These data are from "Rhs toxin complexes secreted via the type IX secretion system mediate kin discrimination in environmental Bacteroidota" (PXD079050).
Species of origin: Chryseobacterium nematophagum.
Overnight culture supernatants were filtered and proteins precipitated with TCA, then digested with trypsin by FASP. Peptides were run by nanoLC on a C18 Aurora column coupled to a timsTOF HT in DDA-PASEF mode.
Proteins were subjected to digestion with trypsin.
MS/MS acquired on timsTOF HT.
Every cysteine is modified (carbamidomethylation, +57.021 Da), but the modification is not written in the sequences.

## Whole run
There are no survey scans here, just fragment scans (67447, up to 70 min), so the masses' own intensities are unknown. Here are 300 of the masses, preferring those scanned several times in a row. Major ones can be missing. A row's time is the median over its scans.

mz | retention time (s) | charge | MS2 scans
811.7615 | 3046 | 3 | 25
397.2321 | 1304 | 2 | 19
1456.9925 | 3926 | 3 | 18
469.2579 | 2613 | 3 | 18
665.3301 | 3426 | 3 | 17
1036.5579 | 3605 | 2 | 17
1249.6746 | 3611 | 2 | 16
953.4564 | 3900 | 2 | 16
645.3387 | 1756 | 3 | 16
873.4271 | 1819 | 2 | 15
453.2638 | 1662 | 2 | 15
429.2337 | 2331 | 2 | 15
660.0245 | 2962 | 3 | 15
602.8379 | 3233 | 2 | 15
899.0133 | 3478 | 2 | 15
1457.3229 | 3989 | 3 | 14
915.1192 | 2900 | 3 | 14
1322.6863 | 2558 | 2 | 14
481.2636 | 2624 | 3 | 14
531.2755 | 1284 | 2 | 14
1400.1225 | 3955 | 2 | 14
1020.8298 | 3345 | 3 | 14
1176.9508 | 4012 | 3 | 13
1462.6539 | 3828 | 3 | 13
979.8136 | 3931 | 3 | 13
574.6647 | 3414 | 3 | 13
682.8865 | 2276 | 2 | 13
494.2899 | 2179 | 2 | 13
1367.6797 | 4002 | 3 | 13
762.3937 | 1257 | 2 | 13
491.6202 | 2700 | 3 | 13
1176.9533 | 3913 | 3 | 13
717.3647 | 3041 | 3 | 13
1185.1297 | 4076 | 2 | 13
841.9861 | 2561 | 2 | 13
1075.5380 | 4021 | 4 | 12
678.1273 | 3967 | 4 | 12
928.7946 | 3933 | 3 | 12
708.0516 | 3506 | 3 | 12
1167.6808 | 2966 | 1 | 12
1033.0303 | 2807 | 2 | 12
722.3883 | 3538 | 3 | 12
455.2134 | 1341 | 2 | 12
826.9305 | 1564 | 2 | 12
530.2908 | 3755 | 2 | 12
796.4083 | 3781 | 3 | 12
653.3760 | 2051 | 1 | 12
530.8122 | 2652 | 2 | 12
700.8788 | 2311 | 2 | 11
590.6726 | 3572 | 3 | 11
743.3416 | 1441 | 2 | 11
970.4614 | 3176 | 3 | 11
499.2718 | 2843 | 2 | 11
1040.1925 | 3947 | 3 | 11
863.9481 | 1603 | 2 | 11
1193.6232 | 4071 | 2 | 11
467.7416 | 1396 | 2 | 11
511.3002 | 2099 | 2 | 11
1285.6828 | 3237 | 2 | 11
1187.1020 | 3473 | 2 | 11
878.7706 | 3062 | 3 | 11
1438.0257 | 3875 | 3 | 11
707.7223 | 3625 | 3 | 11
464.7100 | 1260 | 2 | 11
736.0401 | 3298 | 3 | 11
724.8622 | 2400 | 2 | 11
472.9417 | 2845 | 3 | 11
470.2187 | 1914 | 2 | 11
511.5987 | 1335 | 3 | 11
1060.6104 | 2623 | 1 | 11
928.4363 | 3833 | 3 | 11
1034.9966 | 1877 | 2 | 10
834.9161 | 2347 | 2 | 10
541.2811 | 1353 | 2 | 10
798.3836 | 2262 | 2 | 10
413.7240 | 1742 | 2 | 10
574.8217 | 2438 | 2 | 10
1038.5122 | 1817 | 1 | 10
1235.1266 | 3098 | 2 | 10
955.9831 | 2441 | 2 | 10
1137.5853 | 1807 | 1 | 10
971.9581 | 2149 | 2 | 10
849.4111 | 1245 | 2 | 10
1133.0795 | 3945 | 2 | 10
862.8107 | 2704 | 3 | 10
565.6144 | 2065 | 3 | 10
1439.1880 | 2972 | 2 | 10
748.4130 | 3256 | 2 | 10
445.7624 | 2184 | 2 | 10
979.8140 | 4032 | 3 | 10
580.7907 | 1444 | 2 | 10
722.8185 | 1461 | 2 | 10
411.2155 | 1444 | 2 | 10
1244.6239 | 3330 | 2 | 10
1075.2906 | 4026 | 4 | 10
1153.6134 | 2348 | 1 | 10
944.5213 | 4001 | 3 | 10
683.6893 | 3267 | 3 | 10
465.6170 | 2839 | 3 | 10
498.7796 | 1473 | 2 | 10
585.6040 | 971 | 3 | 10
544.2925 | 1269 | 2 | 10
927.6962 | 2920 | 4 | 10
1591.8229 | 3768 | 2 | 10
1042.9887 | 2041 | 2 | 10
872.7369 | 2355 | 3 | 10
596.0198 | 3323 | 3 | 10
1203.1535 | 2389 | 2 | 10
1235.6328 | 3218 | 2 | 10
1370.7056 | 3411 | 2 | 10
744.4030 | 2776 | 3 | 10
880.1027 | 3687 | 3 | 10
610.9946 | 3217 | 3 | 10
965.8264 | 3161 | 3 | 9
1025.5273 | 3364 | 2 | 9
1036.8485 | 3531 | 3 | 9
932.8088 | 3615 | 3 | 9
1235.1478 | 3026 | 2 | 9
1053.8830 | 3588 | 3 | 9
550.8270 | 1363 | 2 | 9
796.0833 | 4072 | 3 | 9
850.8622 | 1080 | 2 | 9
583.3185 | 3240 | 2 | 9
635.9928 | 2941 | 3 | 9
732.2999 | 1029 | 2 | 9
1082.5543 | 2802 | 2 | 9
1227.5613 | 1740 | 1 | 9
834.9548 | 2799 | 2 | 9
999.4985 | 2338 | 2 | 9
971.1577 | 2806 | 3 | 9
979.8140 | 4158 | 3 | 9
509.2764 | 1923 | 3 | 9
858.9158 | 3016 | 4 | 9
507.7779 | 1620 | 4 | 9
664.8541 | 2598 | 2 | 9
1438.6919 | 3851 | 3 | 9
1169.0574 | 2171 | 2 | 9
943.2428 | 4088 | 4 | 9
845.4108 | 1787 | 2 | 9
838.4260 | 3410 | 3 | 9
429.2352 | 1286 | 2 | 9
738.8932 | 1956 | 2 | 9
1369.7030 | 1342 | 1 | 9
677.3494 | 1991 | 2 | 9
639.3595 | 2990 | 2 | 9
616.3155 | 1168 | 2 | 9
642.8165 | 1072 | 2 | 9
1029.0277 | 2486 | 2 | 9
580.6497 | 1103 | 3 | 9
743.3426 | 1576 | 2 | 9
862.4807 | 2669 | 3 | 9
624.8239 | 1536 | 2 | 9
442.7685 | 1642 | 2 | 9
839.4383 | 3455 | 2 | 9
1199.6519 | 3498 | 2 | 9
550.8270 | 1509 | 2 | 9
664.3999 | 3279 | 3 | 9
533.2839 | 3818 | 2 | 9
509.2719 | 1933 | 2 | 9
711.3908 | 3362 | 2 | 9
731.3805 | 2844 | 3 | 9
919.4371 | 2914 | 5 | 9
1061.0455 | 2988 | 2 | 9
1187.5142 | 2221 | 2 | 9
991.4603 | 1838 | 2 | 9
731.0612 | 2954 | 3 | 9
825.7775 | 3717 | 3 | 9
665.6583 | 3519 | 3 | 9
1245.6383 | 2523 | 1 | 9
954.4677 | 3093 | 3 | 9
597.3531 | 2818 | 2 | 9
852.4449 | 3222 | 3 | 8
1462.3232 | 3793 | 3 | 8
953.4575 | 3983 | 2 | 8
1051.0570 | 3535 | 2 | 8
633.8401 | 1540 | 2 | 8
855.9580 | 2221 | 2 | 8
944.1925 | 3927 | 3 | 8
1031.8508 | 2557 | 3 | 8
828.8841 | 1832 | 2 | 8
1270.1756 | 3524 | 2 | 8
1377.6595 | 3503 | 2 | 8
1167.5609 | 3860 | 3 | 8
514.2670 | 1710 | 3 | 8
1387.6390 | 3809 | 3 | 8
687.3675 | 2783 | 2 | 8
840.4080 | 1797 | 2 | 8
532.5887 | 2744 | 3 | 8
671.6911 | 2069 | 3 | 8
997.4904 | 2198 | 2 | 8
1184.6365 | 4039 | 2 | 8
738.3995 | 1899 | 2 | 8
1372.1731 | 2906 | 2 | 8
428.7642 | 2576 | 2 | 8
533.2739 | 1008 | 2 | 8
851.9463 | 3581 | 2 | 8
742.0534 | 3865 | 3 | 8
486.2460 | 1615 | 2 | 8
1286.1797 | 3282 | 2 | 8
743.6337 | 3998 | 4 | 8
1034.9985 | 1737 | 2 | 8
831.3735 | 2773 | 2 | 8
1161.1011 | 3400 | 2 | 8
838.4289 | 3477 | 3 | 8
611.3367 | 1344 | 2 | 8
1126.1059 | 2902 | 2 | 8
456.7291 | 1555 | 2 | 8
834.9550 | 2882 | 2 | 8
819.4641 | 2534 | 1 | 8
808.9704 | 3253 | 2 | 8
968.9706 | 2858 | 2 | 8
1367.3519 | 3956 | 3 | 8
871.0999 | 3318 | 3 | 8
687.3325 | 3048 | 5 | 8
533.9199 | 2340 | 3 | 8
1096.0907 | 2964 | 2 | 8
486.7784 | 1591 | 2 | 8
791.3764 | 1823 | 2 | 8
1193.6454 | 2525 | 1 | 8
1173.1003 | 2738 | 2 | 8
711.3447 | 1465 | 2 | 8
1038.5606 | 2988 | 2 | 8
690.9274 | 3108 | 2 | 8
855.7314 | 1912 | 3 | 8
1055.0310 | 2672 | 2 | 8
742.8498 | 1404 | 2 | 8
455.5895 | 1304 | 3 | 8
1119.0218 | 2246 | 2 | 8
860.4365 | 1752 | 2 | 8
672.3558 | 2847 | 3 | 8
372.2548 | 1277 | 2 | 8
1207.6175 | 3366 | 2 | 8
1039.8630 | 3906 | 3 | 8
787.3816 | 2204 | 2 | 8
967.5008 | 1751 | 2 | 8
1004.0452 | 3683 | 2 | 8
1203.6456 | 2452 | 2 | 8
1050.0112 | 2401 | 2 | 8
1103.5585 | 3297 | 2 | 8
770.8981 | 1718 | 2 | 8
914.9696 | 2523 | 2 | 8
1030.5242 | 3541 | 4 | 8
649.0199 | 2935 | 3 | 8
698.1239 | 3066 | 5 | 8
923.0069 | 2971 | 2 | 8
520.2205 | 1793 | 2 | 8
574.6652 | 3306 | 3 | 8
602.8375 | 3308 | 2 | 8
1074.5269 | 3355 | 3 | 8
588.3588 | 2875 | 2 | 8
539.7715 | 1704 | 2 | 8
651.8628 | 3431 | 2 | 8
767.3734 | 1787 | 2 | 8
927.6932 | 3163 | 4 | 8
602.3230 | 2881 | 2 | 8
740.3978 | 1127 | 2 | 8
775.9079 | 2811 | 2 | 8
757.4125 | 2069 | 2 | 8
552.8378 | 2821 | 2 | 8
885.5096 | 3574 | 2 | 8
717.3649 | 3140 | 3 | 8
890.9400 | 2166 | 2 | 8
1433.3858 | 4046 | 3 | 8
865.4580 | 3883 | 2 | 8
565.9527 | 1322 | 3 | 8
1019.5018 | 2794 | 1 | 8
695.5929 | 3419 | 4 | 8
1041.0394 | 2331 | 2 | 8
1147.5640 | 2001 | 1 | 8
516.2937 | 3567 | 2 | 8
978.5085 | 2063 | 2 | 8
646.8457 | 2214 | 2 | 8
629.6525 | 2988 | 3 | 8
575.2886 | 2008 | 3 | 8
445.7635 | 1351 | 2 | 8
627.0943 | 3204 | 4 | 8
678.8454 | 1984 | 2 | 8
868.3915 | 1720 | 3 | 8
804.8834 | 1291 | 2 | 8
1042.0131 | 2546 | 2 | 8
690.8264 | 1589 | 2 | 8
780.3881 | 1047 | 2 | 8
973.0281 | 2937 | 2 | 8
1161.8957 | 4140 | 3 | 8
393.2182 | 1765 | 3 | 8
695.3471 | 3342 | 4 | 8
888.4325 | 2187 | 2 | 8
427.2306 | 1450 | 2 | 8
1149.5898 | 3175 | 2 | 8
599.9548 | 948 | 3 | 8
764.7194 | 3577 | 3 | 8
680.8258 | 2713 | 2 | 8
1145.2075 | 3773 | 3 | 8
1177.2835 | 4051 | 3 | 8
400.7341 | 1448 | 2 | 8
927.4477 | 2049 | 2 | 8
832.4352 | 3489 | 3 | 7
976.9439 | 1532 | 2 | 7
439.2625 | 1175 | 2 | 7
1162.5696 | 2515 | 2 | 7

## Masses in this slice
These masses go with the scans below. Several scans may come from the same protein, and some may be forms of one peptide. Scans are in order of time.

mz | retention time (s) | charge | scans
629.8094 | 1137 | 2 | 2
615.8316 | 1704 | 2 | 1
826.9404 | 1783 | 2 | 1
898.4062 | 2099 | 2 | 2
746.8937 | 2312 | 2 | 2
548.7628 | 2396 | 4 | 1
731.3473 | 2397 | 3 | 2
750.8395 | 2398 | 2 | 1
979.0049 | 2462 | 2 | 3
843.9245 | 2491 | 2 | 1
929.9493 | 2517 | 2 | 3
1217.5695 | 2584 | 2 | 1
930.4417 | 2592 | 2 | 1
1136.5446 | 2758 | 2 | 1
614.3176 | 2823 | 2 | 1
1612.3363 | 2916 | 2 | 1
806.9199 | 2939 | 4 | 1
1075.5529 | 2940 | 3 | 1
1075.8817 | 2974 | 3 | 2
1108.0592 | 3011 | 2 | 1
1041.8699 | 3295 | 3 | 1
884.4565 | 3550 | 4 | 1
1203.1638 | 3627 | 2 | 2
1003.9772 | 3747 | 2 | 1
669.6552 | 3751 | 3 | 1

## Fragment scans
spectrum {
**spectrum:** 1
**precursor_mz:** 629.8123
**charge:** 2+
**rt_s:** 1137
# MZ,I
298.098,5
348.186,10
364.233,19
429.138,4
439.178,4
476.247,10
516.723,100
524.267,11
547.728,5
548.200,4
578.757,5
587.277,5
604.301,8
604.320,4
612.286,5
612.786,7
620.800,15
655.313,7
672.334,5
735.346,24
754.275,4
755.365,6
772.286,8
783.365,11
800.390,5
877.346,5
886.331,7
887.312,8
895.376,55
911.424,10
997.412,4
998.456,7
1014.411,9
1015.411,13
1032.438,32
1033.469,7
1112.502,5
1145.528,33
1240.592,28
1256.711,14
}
Assignment: LLHCMQQSNK (very strong, 99%)
Fragment assignments: [(348.186, "y3"), (476.247, "y4"), (604.301, "y5"), (735.346, "y6"), (895.376, "y7"), (1032.438, "y8"), (516.723, "y8++"), (1145.528, "y9"), (364.233, "b3"), (524.267, "b4"), (655.313, "b5"), (783.365, "b6"), (911.424, "b7"), (998.456, "b8"), (1112.502, "b9"), (587.277, "y5-NH3"), (1015.411, "y8-NH3"), (755.365, "a6"), (620.800, "precursor-H2O++"), (298.098, "int HC"), (429.138, "int HCM"), (548.200, "int CMQQ")]

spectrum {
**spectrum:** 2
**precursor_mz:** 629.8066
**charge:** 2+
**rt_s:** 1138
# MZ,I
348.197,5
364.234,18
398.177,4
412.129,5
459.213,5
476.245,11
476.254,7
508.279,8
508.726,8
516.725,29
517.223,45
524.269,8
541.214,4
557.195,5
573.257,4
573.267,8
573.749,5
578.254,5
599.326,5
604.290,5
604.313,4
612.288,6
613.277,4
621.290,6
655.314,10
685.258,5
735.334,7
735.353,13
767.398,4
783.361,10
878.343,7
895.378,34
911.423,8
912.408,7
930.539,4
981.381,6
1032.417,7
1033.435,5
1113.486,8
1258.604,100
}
Same precursor as scan 1 and at about the same time. Recurring here: scan 1's b6, b7, y4, y5, y6, y7, y8 and y8++.
Assignment: LLHCMQQSNK (very strong, 99%)
Fragment assignments: [(476.245, "y4"), (604.313, "y5"), (735.353, "y6"), (895.378, "y7"), (1032.417, "y8"), (516.725, "y8++"), (573.267, "y9++"), (364.234, "b3"), (524.269, "b4"), (655.314, "b5"), (783.361, "b6"), (911.423, "b7"), (459.213, "y4-NH3"), (878.343, "y7-NH3"), (621.290, "precursor-NH3++"), (1258.604, "precursor"), (557.195, "int HCMQ")]

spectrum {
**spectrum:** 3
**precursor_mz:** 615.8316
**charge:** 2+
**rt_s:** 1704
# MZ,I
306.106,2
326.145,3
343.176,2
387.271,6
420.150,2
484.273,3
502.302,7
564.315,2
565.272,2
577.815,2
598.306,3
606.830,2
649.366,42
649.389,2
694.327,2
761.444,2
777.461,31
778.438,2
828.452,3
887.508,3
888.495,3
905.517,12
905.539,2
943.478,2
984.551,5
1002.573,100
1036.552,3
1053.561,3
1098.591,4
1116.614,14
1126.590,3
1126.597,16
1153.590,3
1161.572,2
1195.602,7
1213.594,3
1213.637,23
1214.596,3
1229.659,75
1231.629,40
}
Assignment: NNPQKFDVLR (very strong, 99%)
Fragment assignments: [(387.271, "y3"), (502.302, "y4"), (649.366, "y5"), (777.461, "y6"), (905.517, "y7"), (1002.573, "y8"), (1116.614, "y9"), (326.145, "b3"), (887.508, "y7-H2O"), (888.495, "y7-NH3"), (565.272, "b5-NH3"), (606.830, "precursor-H2O++")]

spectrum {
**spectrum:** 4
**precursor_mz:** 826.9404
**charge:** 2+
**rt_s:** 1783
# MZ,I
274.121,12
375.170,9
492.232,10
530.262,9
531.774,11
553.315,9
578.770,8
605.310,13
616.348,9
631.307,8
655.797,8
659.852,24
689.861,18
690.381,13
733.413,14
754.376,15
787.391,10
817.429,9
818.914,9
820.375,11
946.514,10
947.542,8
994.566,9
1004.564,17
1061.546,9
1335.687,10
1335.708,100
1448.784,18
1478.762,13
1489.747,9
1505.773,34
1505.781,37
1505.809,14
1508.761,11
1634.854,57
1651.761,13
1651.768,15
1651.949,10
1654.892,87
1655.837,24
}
Assignment: FGLPDEKIHNNIQK (very strong, 99%)
Fragment assignments: [(616.348, "y5"), (994.566, "y8"), (1335.708, "y11"), (1448.784, "y12"), (1505.809, "y13"), (530.262, "b5"), (787.391, "b7"), (689.861, "b12++"), (553.315, "y9-H2O++"), (659.852, "y11-NH3++"), (1489.747, "b13-NH3")]
Probable second peptide in the scan: CLTQTTTIKITDEK (2+), giving b2 274.121, b3 375.170, y4 492.232, y6 733.413, y8 947.542

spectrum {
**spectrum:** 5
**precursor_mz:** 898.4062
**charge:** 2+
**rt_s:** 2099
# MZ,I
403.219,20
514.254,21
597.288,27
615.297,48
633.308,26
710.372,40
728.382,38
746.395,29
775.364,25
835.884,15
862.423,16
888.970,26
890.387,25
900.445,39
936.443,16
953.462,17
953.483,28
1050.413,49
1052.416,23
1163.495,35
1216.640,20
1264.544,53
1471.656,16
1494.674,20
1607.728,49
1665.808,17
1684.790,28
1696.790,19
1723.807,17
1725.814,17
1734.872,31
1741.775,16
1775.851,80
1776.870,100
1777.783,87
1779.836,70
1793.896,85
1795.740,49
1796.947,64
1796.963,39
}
Assignment: TSLTETICDDDLNGNK (strong, 90%)
Fragment assignments: [(775.364, "y7"), (890.387, "y8"), (1050.413, "y9"), (1163.495, "y10"), (1264.544, "y11"), (1607.728, "y14"), (403.219, "b4"), (633.308, "b6"), (746.395, "b7"), (514.254, "b5-H2O"), (615.297, "b6-H2O"), (728.382, "b7-H2O")]

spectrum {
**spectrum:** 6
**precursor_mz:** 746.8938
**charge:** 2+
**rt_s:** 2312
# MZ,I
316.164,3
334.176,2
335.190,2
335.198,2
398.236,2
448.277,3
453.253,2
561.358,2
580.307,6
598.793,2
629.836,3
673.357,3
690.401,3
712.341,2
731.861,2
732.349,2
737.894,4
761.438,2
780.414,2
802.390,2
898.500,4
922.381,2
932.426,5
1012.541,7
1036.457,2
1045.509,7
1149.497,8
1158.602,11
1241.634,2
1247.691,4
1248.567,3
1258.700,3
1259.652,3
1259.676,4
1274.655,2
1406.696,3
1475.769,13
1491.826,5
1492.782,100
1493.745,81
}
Assignment: FSVFNHAEIITSK (very strong, 99%)
Fragment assignments: [(335.190, "y3"), (448.277, "y4"), (561.358, "y5"), (690.401, "y6"), (761.438, "y7"), (898.500, "y8"), (1012.541, "y9"), (580.307, "y10++"), (629.836, "y11++"), (673.357, "y12++"), (334.176, "b3"), (732.349, "b6"), (932.426, "b8"), (1045.509, "b9"), (1158.602, "b10"), (1259.652, "b11"), (316.164, "b3-H2O"), (1241.634, "b11-H2O"), (737.894, "precursor-H2O++"), (1492.782, "precursor")]

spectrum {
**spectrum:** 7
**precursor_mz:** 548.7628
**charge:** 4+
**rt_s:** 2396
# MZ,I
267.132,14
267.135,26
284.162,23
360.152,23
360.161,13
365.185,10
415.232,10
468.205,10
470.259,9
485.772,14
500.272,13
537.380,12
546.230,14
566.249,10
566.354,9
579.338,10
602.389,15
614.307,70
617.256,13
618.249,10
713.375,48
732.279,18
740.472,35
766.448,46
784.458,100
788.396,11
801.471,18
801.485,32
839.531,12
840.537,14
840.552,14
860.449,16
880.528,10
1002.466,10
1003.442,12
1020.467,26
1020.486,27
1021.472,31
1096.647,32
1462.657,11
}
Assignment: IKPFDEGADAQCFVGSHWK (strong, 90%)
Fragment assignments: [(470.259, "y3"), (614.307, "y5"), (713.375, "y6"), (860.449, "y7"), (1020.467, "y8"), (1462.657, "y13"), (1002.466, "y8-H2O"), (1003.442, "y8-NH3"), (566.249, "y9-NH3++"), (617.256, "int PFDEGA"), (1021.472, "y8 M+1")]

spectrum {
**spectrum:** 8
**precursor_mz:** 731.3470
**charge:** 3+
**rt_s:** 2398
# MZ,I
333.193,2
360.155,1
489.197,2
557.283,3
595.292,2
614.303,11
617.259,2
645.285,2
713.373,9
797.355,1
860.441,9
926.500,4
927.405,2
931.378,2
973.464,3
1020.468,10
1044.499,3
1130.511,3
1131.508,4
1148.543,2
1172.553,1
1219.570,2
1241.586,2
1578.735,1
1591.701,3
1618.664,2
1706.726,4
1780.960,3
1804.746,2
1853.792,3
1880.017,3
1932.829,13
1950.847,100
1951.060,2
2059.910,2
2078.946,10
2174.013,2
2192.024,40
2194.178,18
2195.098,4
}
The same neutral mass as scan 7, at another charge and at about the same time. Recurring here: scan 7's y5, y6, y7 and y8.
Assignment: IKPFDEGADAQCFVGSHWK (very strong, 99%)
Fragment assignments: [(333.193, "y2"), (557.283, "y4"), (614.303, "y5"), (713.373, "y6"), (860.441, "y7"), (1020.468, "y8"), (1148.543, "y9"), (1219.570, "y10"), (1591.701, "y14"), (1706.726, "y15"), (1853.792, "y16"), (927.405, "y16++"), (1950.847, "y17"), (2078.946, "y18"), (973.464, "b9"), (1044.499, "b10"), (1172.553, "b11"), (1578.735, "b14"), (1130.511, "y9-H2O"), (1131.508, "y9-NH3"), (1932.829, "y17-H2O"), (2192.024, "precursor"), (360.155, "int PFD"), (489.197, "int PFDE"), (617.259, "int PFDEGA")]

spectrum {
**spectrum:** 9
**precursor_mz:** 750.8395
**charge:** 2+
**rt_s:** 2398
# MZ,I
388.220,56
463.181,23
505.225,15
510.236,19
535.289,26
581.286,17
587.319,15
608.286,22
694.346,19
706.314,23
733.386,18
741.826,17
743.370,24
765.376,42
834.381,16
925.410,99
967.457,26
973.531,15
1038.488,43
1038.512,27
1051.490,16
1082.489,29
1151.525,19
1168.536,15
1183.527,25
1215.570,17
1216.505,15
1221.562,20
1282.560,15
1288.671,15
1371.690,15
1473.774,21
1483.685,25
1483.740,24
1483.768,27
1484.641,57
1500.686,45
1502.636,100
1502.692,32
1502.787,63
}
Assignment: FADELCTQ(+0.98)FPGSK (very strong, 98%)
Fragment assignments: [(388.220, "y4"), (535.289, "y5"), (765.376, "y7"), (925.410, "y8"), (1038.488, "y9"), (1282.560, "y11"), (463.181, "b4"), (741.826, "precursor-H2O++")]

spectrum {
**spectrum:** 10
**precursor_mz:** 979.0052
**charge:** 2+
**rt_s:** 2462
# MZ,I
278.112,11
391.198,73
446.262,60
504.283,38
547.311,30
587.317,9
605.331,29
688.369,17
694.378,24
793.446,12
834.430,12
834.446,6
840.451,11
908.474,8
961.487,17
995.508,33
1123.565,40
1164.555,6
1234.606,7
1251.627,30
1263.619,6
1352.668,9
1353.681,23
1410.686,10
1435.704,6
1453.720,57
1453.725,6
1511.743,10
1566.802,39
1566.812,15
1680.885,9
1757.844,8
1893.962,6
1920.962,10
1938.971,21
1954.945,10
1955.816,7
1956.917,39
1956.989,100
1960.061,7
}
Assignment: NYIITTQQSDVFTPTTK (very strong, 99%)
Fragment assignments: [(446.262, "y4"), (547.311, "y5"), (694.378, "y6"), (793.446, "y7"), (908.474, "y8"), (995.508, "y9"), (1123.565, "y10"), (1251.627, "y11"), (1352.668, "y12"), (1453.720, "y13"), (1566.802, "y14"), (840.451, "y15++"), (278.112, "b2"), (391.198, "b3"), (504.283, "b4"), (605.331, "b5"), (834.430, "b7"), (1164.555, "b10"), (1263.619, "b11"), (1410.686, "b12"), (1511.743, "b13"), (1234.606, "y11-NH3"), (1435.704, "y13-H2O"), (587.317, "b5-H2O"), (688.369, "b6-H2O"), (1956.989, "precursor")]

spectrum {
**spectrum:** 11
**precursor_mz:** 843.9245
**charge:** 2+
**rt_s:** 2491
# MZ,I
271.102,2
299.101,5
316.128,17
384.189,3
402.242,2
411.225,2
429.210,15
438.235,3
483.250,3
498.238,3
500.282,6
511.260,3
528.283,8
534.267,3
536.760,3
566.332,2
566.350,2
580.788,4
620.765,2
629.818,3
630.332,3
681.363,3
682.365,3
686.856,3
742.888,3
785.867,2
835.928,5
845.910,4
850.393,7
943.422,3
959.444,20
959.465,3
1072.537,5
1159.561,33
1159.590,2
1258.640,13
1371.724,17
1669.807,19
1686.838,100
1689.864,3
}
Assignment: WEIVSIDYDKQYK (very strong, 99%)
Fragment assignments: [(438.235, "y3"), (566.332, "y4"), (681.363, "y5"), (959.444, "y7"), (1072.537, "y8"), (536.760, "y8++"), (1159.561, "y9"), (1258.640, "y10"), (629.818, "y10++"), (1371.724, "y11"), (316.128, "b2"), (429.210, "b3"), (528.283, "b4"), (1686.838, "precursor")]

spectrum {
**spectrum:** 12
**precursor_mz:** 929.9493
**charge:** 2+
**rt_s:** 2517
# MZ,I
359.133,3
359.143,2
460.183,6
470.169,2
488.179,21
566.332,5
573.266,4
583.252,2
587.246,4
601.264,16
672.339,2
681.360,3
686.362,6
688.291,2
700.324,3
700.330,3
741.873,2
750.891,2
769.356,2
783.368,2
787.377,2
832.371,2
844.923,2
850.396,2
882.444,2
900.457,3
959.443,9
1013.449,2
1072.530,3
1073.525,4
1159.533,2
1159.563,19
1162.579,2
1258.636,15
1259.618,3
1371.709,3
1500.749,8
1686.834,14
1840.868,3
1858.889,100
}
Compared with scan 11, the neutral mass is about 172.05 Da heavier. The peaks in common include scan 11's y4, y5, y7, y8, y9, y10 and y11. Moved by the same mass: scan 11's b2 to 488.179 (b4 here), b3 to 601.264 (b5 here), b4 to 700.330 (b6 here).
Assignment: GDWEIVSIDYDKQYK (very strong, 99%)
Fragment assignments: [(566.332, "y4"), (681.360, "y5"), (959.443, "y7"), (1072.530, "y8"), (1159.563, "y9"), (1258.636, "y10"), (1371.709, "y11"), (686.362, "y11++"), (1500.749, "y12"), (750.891, "y12++"), (1686.834, "y13"), (359.133, "b3"), (488.179, "b4"), (601.264, "b5"), (700.330, "b6"), (787.377, "b7"), (900.457, "b8"), (741.873, "y12-H2O++"), (470.169, "b4-H2O"), (583.252, "b5-H2O"), (769.356, "b7-H2O"), (882.444, "b8-H2O"), (460.183, "a4"), (573.266, "a5"), (672.339, "a6"), (1858.889, "precursor"), (1073.525, "y8 M+1")]

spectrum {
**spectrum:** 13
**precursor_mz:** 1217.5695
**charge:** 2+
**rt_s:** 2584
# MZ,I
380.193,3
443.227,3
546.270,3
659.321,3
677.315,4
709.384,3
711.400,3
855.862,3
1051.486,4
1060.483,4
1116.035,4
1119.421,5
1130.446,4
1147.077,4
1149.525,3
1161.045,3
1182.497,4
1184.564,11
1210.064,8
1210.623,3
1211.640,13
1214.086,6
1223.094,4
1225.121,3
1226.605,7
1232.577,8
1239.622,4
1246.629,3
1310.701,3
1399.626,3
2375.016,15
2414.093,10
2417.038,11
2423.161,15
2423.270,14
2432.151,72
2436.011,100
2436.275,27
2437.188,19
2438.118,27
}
Assignment: NTVQFSN(+0.98)GTTGSSNPTMSFTLNK (moderate, 80%)
Fragment assignments: [(709.384, "y6"), (1239.622, "y11"), (1060.483, "y20++"), (443.227, "b4"), (677.315, "b6"), (1051.486, "b10"), (659.321, "b6-H2O")]

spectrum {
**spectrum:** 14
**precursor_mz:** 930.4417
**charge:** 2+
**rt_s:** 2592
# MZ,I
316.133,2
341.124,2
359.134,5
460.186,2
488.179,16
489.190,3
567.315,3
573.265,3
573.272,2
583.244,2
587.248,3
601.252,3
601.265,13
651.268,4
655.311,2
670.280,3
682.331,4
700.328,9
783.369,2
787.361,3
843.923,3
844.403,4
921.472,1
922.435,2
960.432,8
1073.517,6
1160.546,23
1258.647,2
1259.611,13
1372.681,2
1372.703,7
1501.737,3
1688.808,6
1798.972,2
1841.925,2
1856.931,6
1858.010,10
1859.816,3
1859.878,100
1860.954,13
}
Relative to scan 12, this peptide measures about 0.98 Da heavier. Recurring here: that scan's b3, b4, b5, b6 and b7. Shifted by that mass: scan 12's y4 to 567.315, y5 to 682.331, y7 to 960.432, y8 to 1073.517, y9 to 1160.546.
Assignment: GDWEIVSIDYDKQ(+0.98)YK (strong, 85%)
Fragment assignments: [(567.315, "y4"), (682.331, "y5"), (960.432, "y7"), (1073.517, "y8"), (1160.546, "y9"), (1259.611, "y10"), (1372.703, "y11"), (1501.737, "y12"), (844.403, "y13++"), (359.134, "b3"), (488.179, "b4"), (601.265, "b5"), (700.328, "b6"), (787.361, "b7"), (341.124, "b3-H2O"), (583.244, "b5-H2O"), (573.265, "a5"), (1859.878, "precursor")]

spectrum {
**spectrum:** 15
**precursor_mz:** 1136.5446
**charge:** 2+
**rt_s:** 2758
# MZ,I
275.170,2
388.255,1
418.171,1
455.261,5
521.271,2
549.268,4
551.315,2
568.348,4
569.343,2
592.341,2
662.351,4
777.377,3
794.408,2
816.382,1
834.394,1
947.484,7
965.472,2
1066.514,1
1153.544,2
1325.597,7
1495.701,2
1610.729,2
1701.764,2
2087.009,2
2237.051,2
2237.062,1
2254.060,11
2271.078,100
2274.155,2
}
Assignment: GQSYIIDGIGDSTGNSDGFIGAK (very strong, 99%)
Fragment assignments: [(275.170, "y3"), (388.255, "y4"), (592.341, "y6"), (794.408, "y8"), (965.472, "y10"), (1066.514, "y11"), (1153.544, "y12"), (1325.597, "y14"), (1495.701, "y16"), (1610.729, "y17"), (2087.009, "y21"), (549.268, "b5"), (662.351, "b6"), (777.377, "b7"), (834.394, "b8"), (947.484, "b9"), (418.171, "b4-H2O"), (816.382, "b8-H2O"), (521.271, "a5")]

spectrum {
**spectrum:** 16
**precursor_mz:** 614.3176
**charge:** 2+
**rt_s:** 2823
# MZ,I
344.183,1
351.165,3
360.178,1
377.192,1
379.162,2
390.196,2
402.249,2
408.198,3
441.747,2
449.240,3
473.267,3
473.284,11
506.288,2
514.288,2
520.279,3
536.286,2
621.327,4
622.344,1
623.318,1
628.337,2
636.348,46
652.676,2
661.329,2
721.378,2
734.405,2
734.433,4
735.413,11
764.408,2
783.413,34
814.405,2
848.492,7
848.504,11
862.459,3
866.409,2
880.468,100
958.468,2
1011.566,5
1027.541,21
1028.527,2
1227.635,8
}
Assignment: AEFPFYANLR (very strong, 99%)
Fragment assignments: [(402.249, "y3"), (473.284, "y4"), (636.348, "y5"), (783.413, "y6"), (880.468, "y7"), (1027.541, "y8")]

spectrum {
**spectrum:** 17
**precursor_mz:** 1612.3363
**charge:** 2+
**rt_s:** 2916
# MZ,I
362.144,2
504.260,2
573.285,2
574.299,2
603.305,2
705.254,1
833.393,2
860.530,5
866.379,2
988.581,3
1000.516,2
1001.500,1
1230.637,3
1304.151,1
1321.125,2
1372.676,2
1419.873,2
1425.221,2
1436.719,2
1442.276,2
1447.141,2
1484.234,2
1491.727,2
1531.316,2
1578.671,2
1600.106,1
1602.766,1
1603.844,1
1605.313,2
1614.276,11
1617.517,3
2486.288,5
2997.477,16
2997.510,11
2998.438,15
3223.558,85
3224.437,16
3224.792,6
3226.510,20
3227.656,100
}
Assignment: LIPNNYTGAYTLNGGGACPSLTQPIKFEVK (weak, 60%)
Fragment assignments: [(860.530, "y7"), (988.581, "y8"), (2997.477, "y28"), (1425.221, "b27++"), (1603.844, "precursor-NH3++")]

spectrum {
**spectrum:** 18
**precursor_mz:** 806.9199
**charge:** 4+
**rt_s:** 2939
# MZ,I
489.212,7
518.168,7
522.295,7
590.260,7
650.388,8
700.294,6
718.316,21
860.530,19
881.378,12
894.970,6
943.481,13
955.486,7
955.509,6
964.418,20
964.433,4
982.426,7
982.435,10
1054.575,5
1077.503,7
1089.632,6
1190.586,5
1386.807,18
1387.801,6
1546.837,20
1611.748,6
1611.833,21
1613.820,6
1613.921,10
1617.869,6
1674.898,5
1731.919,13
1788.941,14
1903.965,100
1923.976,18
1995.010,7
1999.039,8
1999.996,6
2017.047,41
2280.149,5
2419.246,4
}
Assignment: LIPNNYTGAYTLNGGGACPSLTQPIKFEVK via the M+1 peak (weak, 45%) or LIPNNYTGAYTLN(+0.98)GGGACPSLTQPIKFEVK (weak, 40%)
The 1 Da shift has two readings: isotope or deamidation.
Fragment assignments, taking the likeliest candidate: [(522.295, "y4"), (650.388, "y5"), (860.530, "y7"), (1089.632, "y9"), (1386.807, "y12"), (1546.837, "y13"), (1617.869, "y14"), (1674.898, "y15"), (1731.919, "y16"), (1788.941, "y17"), (894.970, "y17++"), (943.481, "y18-NH3++"), (1999.039, "y19-NH3"), (1190.586, "b11-H2O"), (489.212, "int PNNY"), (590.260, "int PNNYT"), (1387.801, "y12 M+1")]

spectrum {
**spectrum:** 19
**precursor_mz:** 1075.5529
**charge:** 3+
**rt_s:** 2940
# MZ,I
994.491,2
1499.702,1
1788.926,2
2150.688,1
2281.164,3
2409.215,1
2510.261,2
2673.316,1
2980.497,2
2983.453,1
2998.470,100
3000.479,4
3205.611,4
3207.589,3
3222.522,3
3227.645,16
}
Assignment: LIPNNYTGAYTLN(+0.98)GGGACPSLTQPIKFEVK (weak, 50%)
Fragment assignments: [(1788.926, "y17"), (2281.164, "y21"), (2409.215, "y23"), (2510.261, "y24"), (2673.316, "y25"), (2998.470, "y28"), (2980.497, "y28-H2O")]

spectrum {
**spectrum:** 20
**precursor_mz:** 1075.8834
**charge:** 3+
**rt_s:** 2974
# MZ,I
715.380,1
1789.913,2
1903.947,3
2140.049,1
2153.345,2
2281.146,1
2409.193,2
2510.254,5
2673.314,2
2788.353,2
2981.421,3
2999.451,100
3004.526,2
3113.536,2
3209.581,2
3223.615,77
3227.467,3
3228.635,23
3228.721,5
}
Assignment: LIPNNYTGAYTLNGGGACPSLTQ(+0.98)PIKFEVK via the M+1 peak (weak, 55%)
Fragment assignments: [(1789.913, "y17"), (1903.947, "y18"), (2281.146, "y21"), (2409.193, "y23"), (2510.254, "y24"), (2673.314, "y25"), (715.380, "b6"), (2981.421, "y28-NH3")]

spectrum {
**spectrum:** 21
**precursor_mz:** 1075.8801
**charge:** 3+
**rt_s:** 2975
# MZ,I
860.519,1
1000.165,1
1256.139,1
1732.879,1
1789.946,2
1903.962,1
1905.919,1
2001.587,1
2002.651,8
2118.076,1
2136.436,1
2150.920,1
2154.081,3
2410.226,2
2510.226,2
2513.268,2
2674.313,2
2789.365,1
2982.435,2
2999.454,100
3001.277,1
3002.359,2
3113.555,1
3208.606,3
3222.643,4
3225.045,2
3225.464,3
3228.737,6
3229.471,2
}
Assignment: not identified

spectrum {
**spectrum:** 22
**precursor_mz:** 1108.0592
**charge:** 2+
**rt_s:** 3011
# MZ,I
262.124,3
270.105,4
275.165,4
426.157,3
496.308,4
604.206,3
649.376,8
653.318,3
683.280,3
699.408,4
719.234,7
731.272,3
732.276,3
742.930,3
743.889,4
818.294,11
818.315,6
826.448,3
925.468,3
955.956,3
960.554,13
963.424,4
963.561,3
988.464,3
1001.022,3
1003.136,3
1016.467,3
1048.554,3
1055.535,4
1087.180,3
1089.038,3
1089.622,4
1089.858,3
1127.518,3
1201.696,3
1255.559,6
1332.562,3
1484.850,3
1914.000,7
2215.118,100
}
Assignment: VDSPDGCSPVIQPLTFNIGAK (strong, 90%)
Fragment assignments: [(649.376, "y6"), (960.554, "y9"), (1201.696, "y11"), (699.408, "y13++"), (1484.850, "y14"), (742.930, "y14++"), (1914.000, "y18"), (1001.022, "y19++"), (731.272, "b7"), (818.294, "b8"), (1127.518, "b11"), (1255.559, "b12"), (2215.118, "precursor")]

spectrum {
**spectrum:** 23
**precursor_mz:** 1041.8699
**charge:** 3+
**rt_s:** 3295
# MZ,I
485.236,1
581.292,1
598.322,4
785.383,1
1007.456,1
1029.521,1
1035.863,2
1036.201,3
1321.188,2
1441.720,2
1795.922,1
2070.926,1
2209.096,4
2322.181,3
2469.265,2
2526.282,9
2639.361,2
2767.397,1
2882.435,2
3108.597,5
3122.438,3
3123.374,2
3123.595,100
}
Assignment: QINELGFINENFVHSNNNPSGILNIPTK (strong, 90%)
Fragment assignments: [(2209.096, "y20"), (2322.181, "y21"), (2469.265, "y22"), (2526.282, "y23"), (2639.361, "y24"), (2882.435, "y26"), (1441.720, "y26++"), (485.236, "b4"), (598.322, "b5"), (1029.521, "b9"), (581.292, "b5-NH3"), (785.383, "b7-NH3"), (1035.863, "precursor-H2O+++"), (1036.201, "precursor-NH3+++"), (3123.595, "precursor")]

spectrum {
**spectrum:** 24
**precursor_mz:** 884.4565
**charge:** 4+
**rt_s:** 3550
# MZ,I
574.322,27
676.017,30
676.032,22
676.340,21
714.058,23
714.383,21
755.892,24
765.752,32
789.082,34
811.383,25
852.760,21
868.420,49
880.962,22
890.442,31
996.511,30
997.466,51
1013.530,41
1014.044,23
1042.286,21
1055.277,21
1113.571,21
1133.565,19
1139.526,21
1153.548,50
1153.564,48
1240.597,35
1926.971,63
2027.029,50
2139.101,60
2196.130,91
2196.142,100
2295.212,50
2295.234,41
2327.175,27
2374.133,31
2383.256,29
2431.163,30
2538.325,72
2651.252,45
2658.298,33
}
Assignment: IAVQHGSVGTISDPHEIANVLGVSGVEYMIENAK (strong, 90%)
Fragment assignments: [(574.322, "y5"), (868.420, "y7"), (997.466, "y8"), (1153.564, "y10"), (1240.597, "y11"), (1926.971, "b19"), (1013.530, "b20++"), (676.017, "b20+++"), (2139.101, "b21"), (2196.142, "b22"), (2295.212, "b23"), (765.752, "b23+++"), (2538.325, "b26"), (676.340, "b7-NH3")]

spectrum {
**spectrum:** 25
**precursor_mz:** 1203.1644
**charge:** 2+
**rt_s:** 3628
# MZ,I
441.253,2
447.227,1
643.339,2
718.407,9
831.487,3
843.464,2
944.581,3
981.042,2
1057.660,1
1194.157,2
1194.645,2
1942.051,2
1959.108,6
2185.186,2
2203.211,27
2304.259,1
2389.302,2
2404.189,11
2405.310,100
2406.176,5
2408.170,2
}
Assignment: TTPFPVSIYNNNILIGTVNISK (strong, 90%)
Fragment assignments: [(718.407, "y7"), (831.487, "y8"), (944.581, "y9"), (1057.660, "y10"), (1959.108, "y18"), (2203.211, "y20"), (2304.259, "y21"), (447.227, "b4"), (643.339, "b6"), (843.464, "b8"), (1942.051, "y18-NH3"), (2185.186, "y20-H2O"), (1194.157, "precursor-H2O++"), (1194.645, "precursor-NH3++"), (2405.310, "precursor")]

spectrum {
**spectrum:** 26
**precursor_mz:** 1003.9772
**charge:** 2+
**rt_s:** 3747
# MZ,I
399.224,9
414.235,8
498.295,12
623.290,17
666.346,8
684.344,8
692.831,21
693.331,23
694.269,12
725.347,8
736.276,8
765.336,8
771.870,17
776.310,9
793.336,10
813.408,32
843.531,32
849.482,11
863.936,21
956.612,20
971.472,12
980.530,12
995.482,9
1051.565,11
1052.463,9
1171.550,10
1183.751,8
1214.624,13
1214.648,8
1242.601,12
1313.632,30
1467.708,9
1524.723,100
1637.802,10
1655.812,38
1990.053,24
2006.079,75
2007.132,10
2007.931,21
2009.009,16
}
Assignment: NQCSGFVYAMSVANAFIK (strong, 90%)
Fragment assignments: [(849.482, "y8"), (980.530, "y9"), (1051.565, "y10"), (1214.624, "y11"), (694.269, "b6"), (793.336, "b7"), (776.310, "b7-NH3"), (765.336, "a7"), (995.482, "precursor-NH3++")]

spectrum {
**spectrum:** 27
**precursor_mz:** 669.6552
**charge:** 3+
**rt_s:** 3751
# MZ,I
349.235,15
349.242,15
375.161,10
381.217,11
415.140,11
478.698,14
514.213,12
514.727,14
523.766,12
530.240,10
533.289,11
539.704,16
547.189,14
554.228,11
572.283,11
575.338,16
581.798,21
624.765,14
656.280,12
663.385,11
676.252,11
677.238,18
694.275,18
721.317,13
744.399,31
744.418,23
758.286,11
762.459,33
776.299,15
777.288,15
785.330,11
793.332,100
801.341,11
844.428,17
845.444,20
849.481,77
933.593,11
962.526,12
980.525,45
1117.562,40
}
Same neutral mass as scan 26, at another charge and at about the same time. Shared peaks include that scan's b6, b7, y8 and y9.
Assignment: NQCSGFVYAMSVANAFIK (strong, 90%)
Fragment assignments: [(663.385, "y6"), (762.459, "y7"), (849.481, "y8"), (980.525, "y9"), (547.189, "b5"), (694.275, "b6"), (793.332, "b7"), (962.526, "y9-H2O"), (676.252, "b6-H2O"), (677.238, "b6-NH3"), (776.299, "b7-NH3")]

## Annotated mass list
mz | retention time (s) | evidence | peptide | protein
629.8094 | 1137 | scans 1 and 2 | LLHCMQQSNK | Gliding motility protein (A0A3M7L619)
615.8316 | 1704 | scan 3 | NNPQKFDVLR | Gliding motility protein (A0A3M7L619)
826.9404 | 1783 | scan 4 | FGLPDEKIHNNIQK | fabH
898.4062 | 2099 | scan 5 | TSLTETICDDDLNGNK | Gliding motility protein (A0A3M7L619)
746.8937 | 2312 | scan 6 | FSVFNHAEIITSK | Gliding motility protein (A0A3M7L619)
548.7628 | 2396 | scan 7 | IKPFDEGADAQCFVGSHWK | Uncharacterized protein (A0A3M7L867)
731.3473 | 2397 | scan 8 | IKPFDEGADAQCFVGSHWK | Uncharacterized protein (A0A3M7L867)
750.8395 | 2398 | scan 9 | FADELCTQ(+0.98)FPGSK | fabH
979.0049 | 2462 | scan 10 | NYIITTQQSDVFTPTTK | Gliding motility protein (A0A3M7L619)
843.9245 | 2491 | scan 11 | WEIVSIDYDKQYK | Uncharacterized protein (A0A3M7L867)
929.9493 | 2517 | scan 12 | GDWEIVSIDYDKQYK | Uncharacterized protein (A0A3M7L867)
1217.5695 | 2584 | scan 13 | NTVQFSN(+0.98)GTTGSSNPTMSFTLNK (uncertain) | Gliding motility protein (A0A3M7L619), if the peptide is right
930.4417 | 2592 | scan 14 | GDWEIVSIDYDKQ(+0.98)YK | Uncharacterized protein (A0A3M7L867)
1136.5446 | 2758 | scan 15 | GQSYIIDGIGDSTGNSDGFIGAK | Gliding motility protein (A0A3M7L619)
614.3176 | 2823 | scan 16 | AEFPFYANLR | Gliding motility protein (A0A3M7L619)
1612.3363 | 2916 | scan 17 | LIPNNYTGAYTLNGGGACPSLTQPIKFEVK (uncertain) | Uncharacterized protein (A0A3M7L867), if the peptide is right
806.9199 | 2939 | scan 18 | LIPNNYTGAYTLNGGGACPSLTQPIKFEVK via the M+1 peak (uncertain) | Uncharacterized protein (A0A3M7L867)
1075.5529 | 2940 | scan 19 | LIPNNYTGAYTLN(+0.98)GGGACPSLTQPIKFEVK (uncertain) | Uncharacterized protein (A0A3M7L867), if the peptide is right
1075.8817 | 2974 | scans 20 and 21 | LIPNNYTGAYTLNGGGACPSLTQ(+0.98)PIKFEVK via the M+1 peak (uncertain) | Uncharacterized protein (A0A3M7L867), if the peptide is right
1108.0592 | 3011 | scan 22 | VDSPDGCSPVIQPLTFNIGAK | Gliding motility protein (A0A3M7L619)
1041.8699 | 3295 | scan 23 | QINELGFINENFVHSNNNPSGILNIPTK | Gliding motility protein (A0A3M7L619)
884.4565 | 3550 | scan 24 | IAVQHGSVGTISDPHEIANVLGVSGVEYMIENAK | ade
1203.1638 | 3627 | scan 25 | TTPFPVSIYNNNILIGTVNISK | Gliding motility protein (A0A3M7L619)
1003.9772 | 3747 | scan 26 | NQCSGFVYAMSVANAFIK | fabH
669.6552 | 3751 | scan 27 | NQCSGFVYAMSVANAFIK | fabH

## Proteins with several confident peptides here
- Scans 1, 2, 3, 5, 6, 10, 15, 16, 22, 23 and 25: 10 peptides of Gliding motility protein (D1632_17910, A0A3M7L619). These scans cover residues 50-98, 104-126, 194-216, 363-390, 536-545, 794-814 and 820-835 of its 1132 residues. Scan 13 may belong here too.
- Scans 4, 9, 26 and 27: 3 peptides of Beta-ketoacyl-[acyl-carrier-protein] synthase III (fabH, A0A3M7L9Y4). These scans cover residues 115-132, 195-207 and 281-294 of its 340 residues.
- Scans 7, 8, 11, 12, 14 and 18: 4 peptides of Uncharacterized protein (D1632_14600, A0A3M7L867). These scans cover residues 40-103 of its 163 residues. Scans 17, 19 and 20 may belong here too.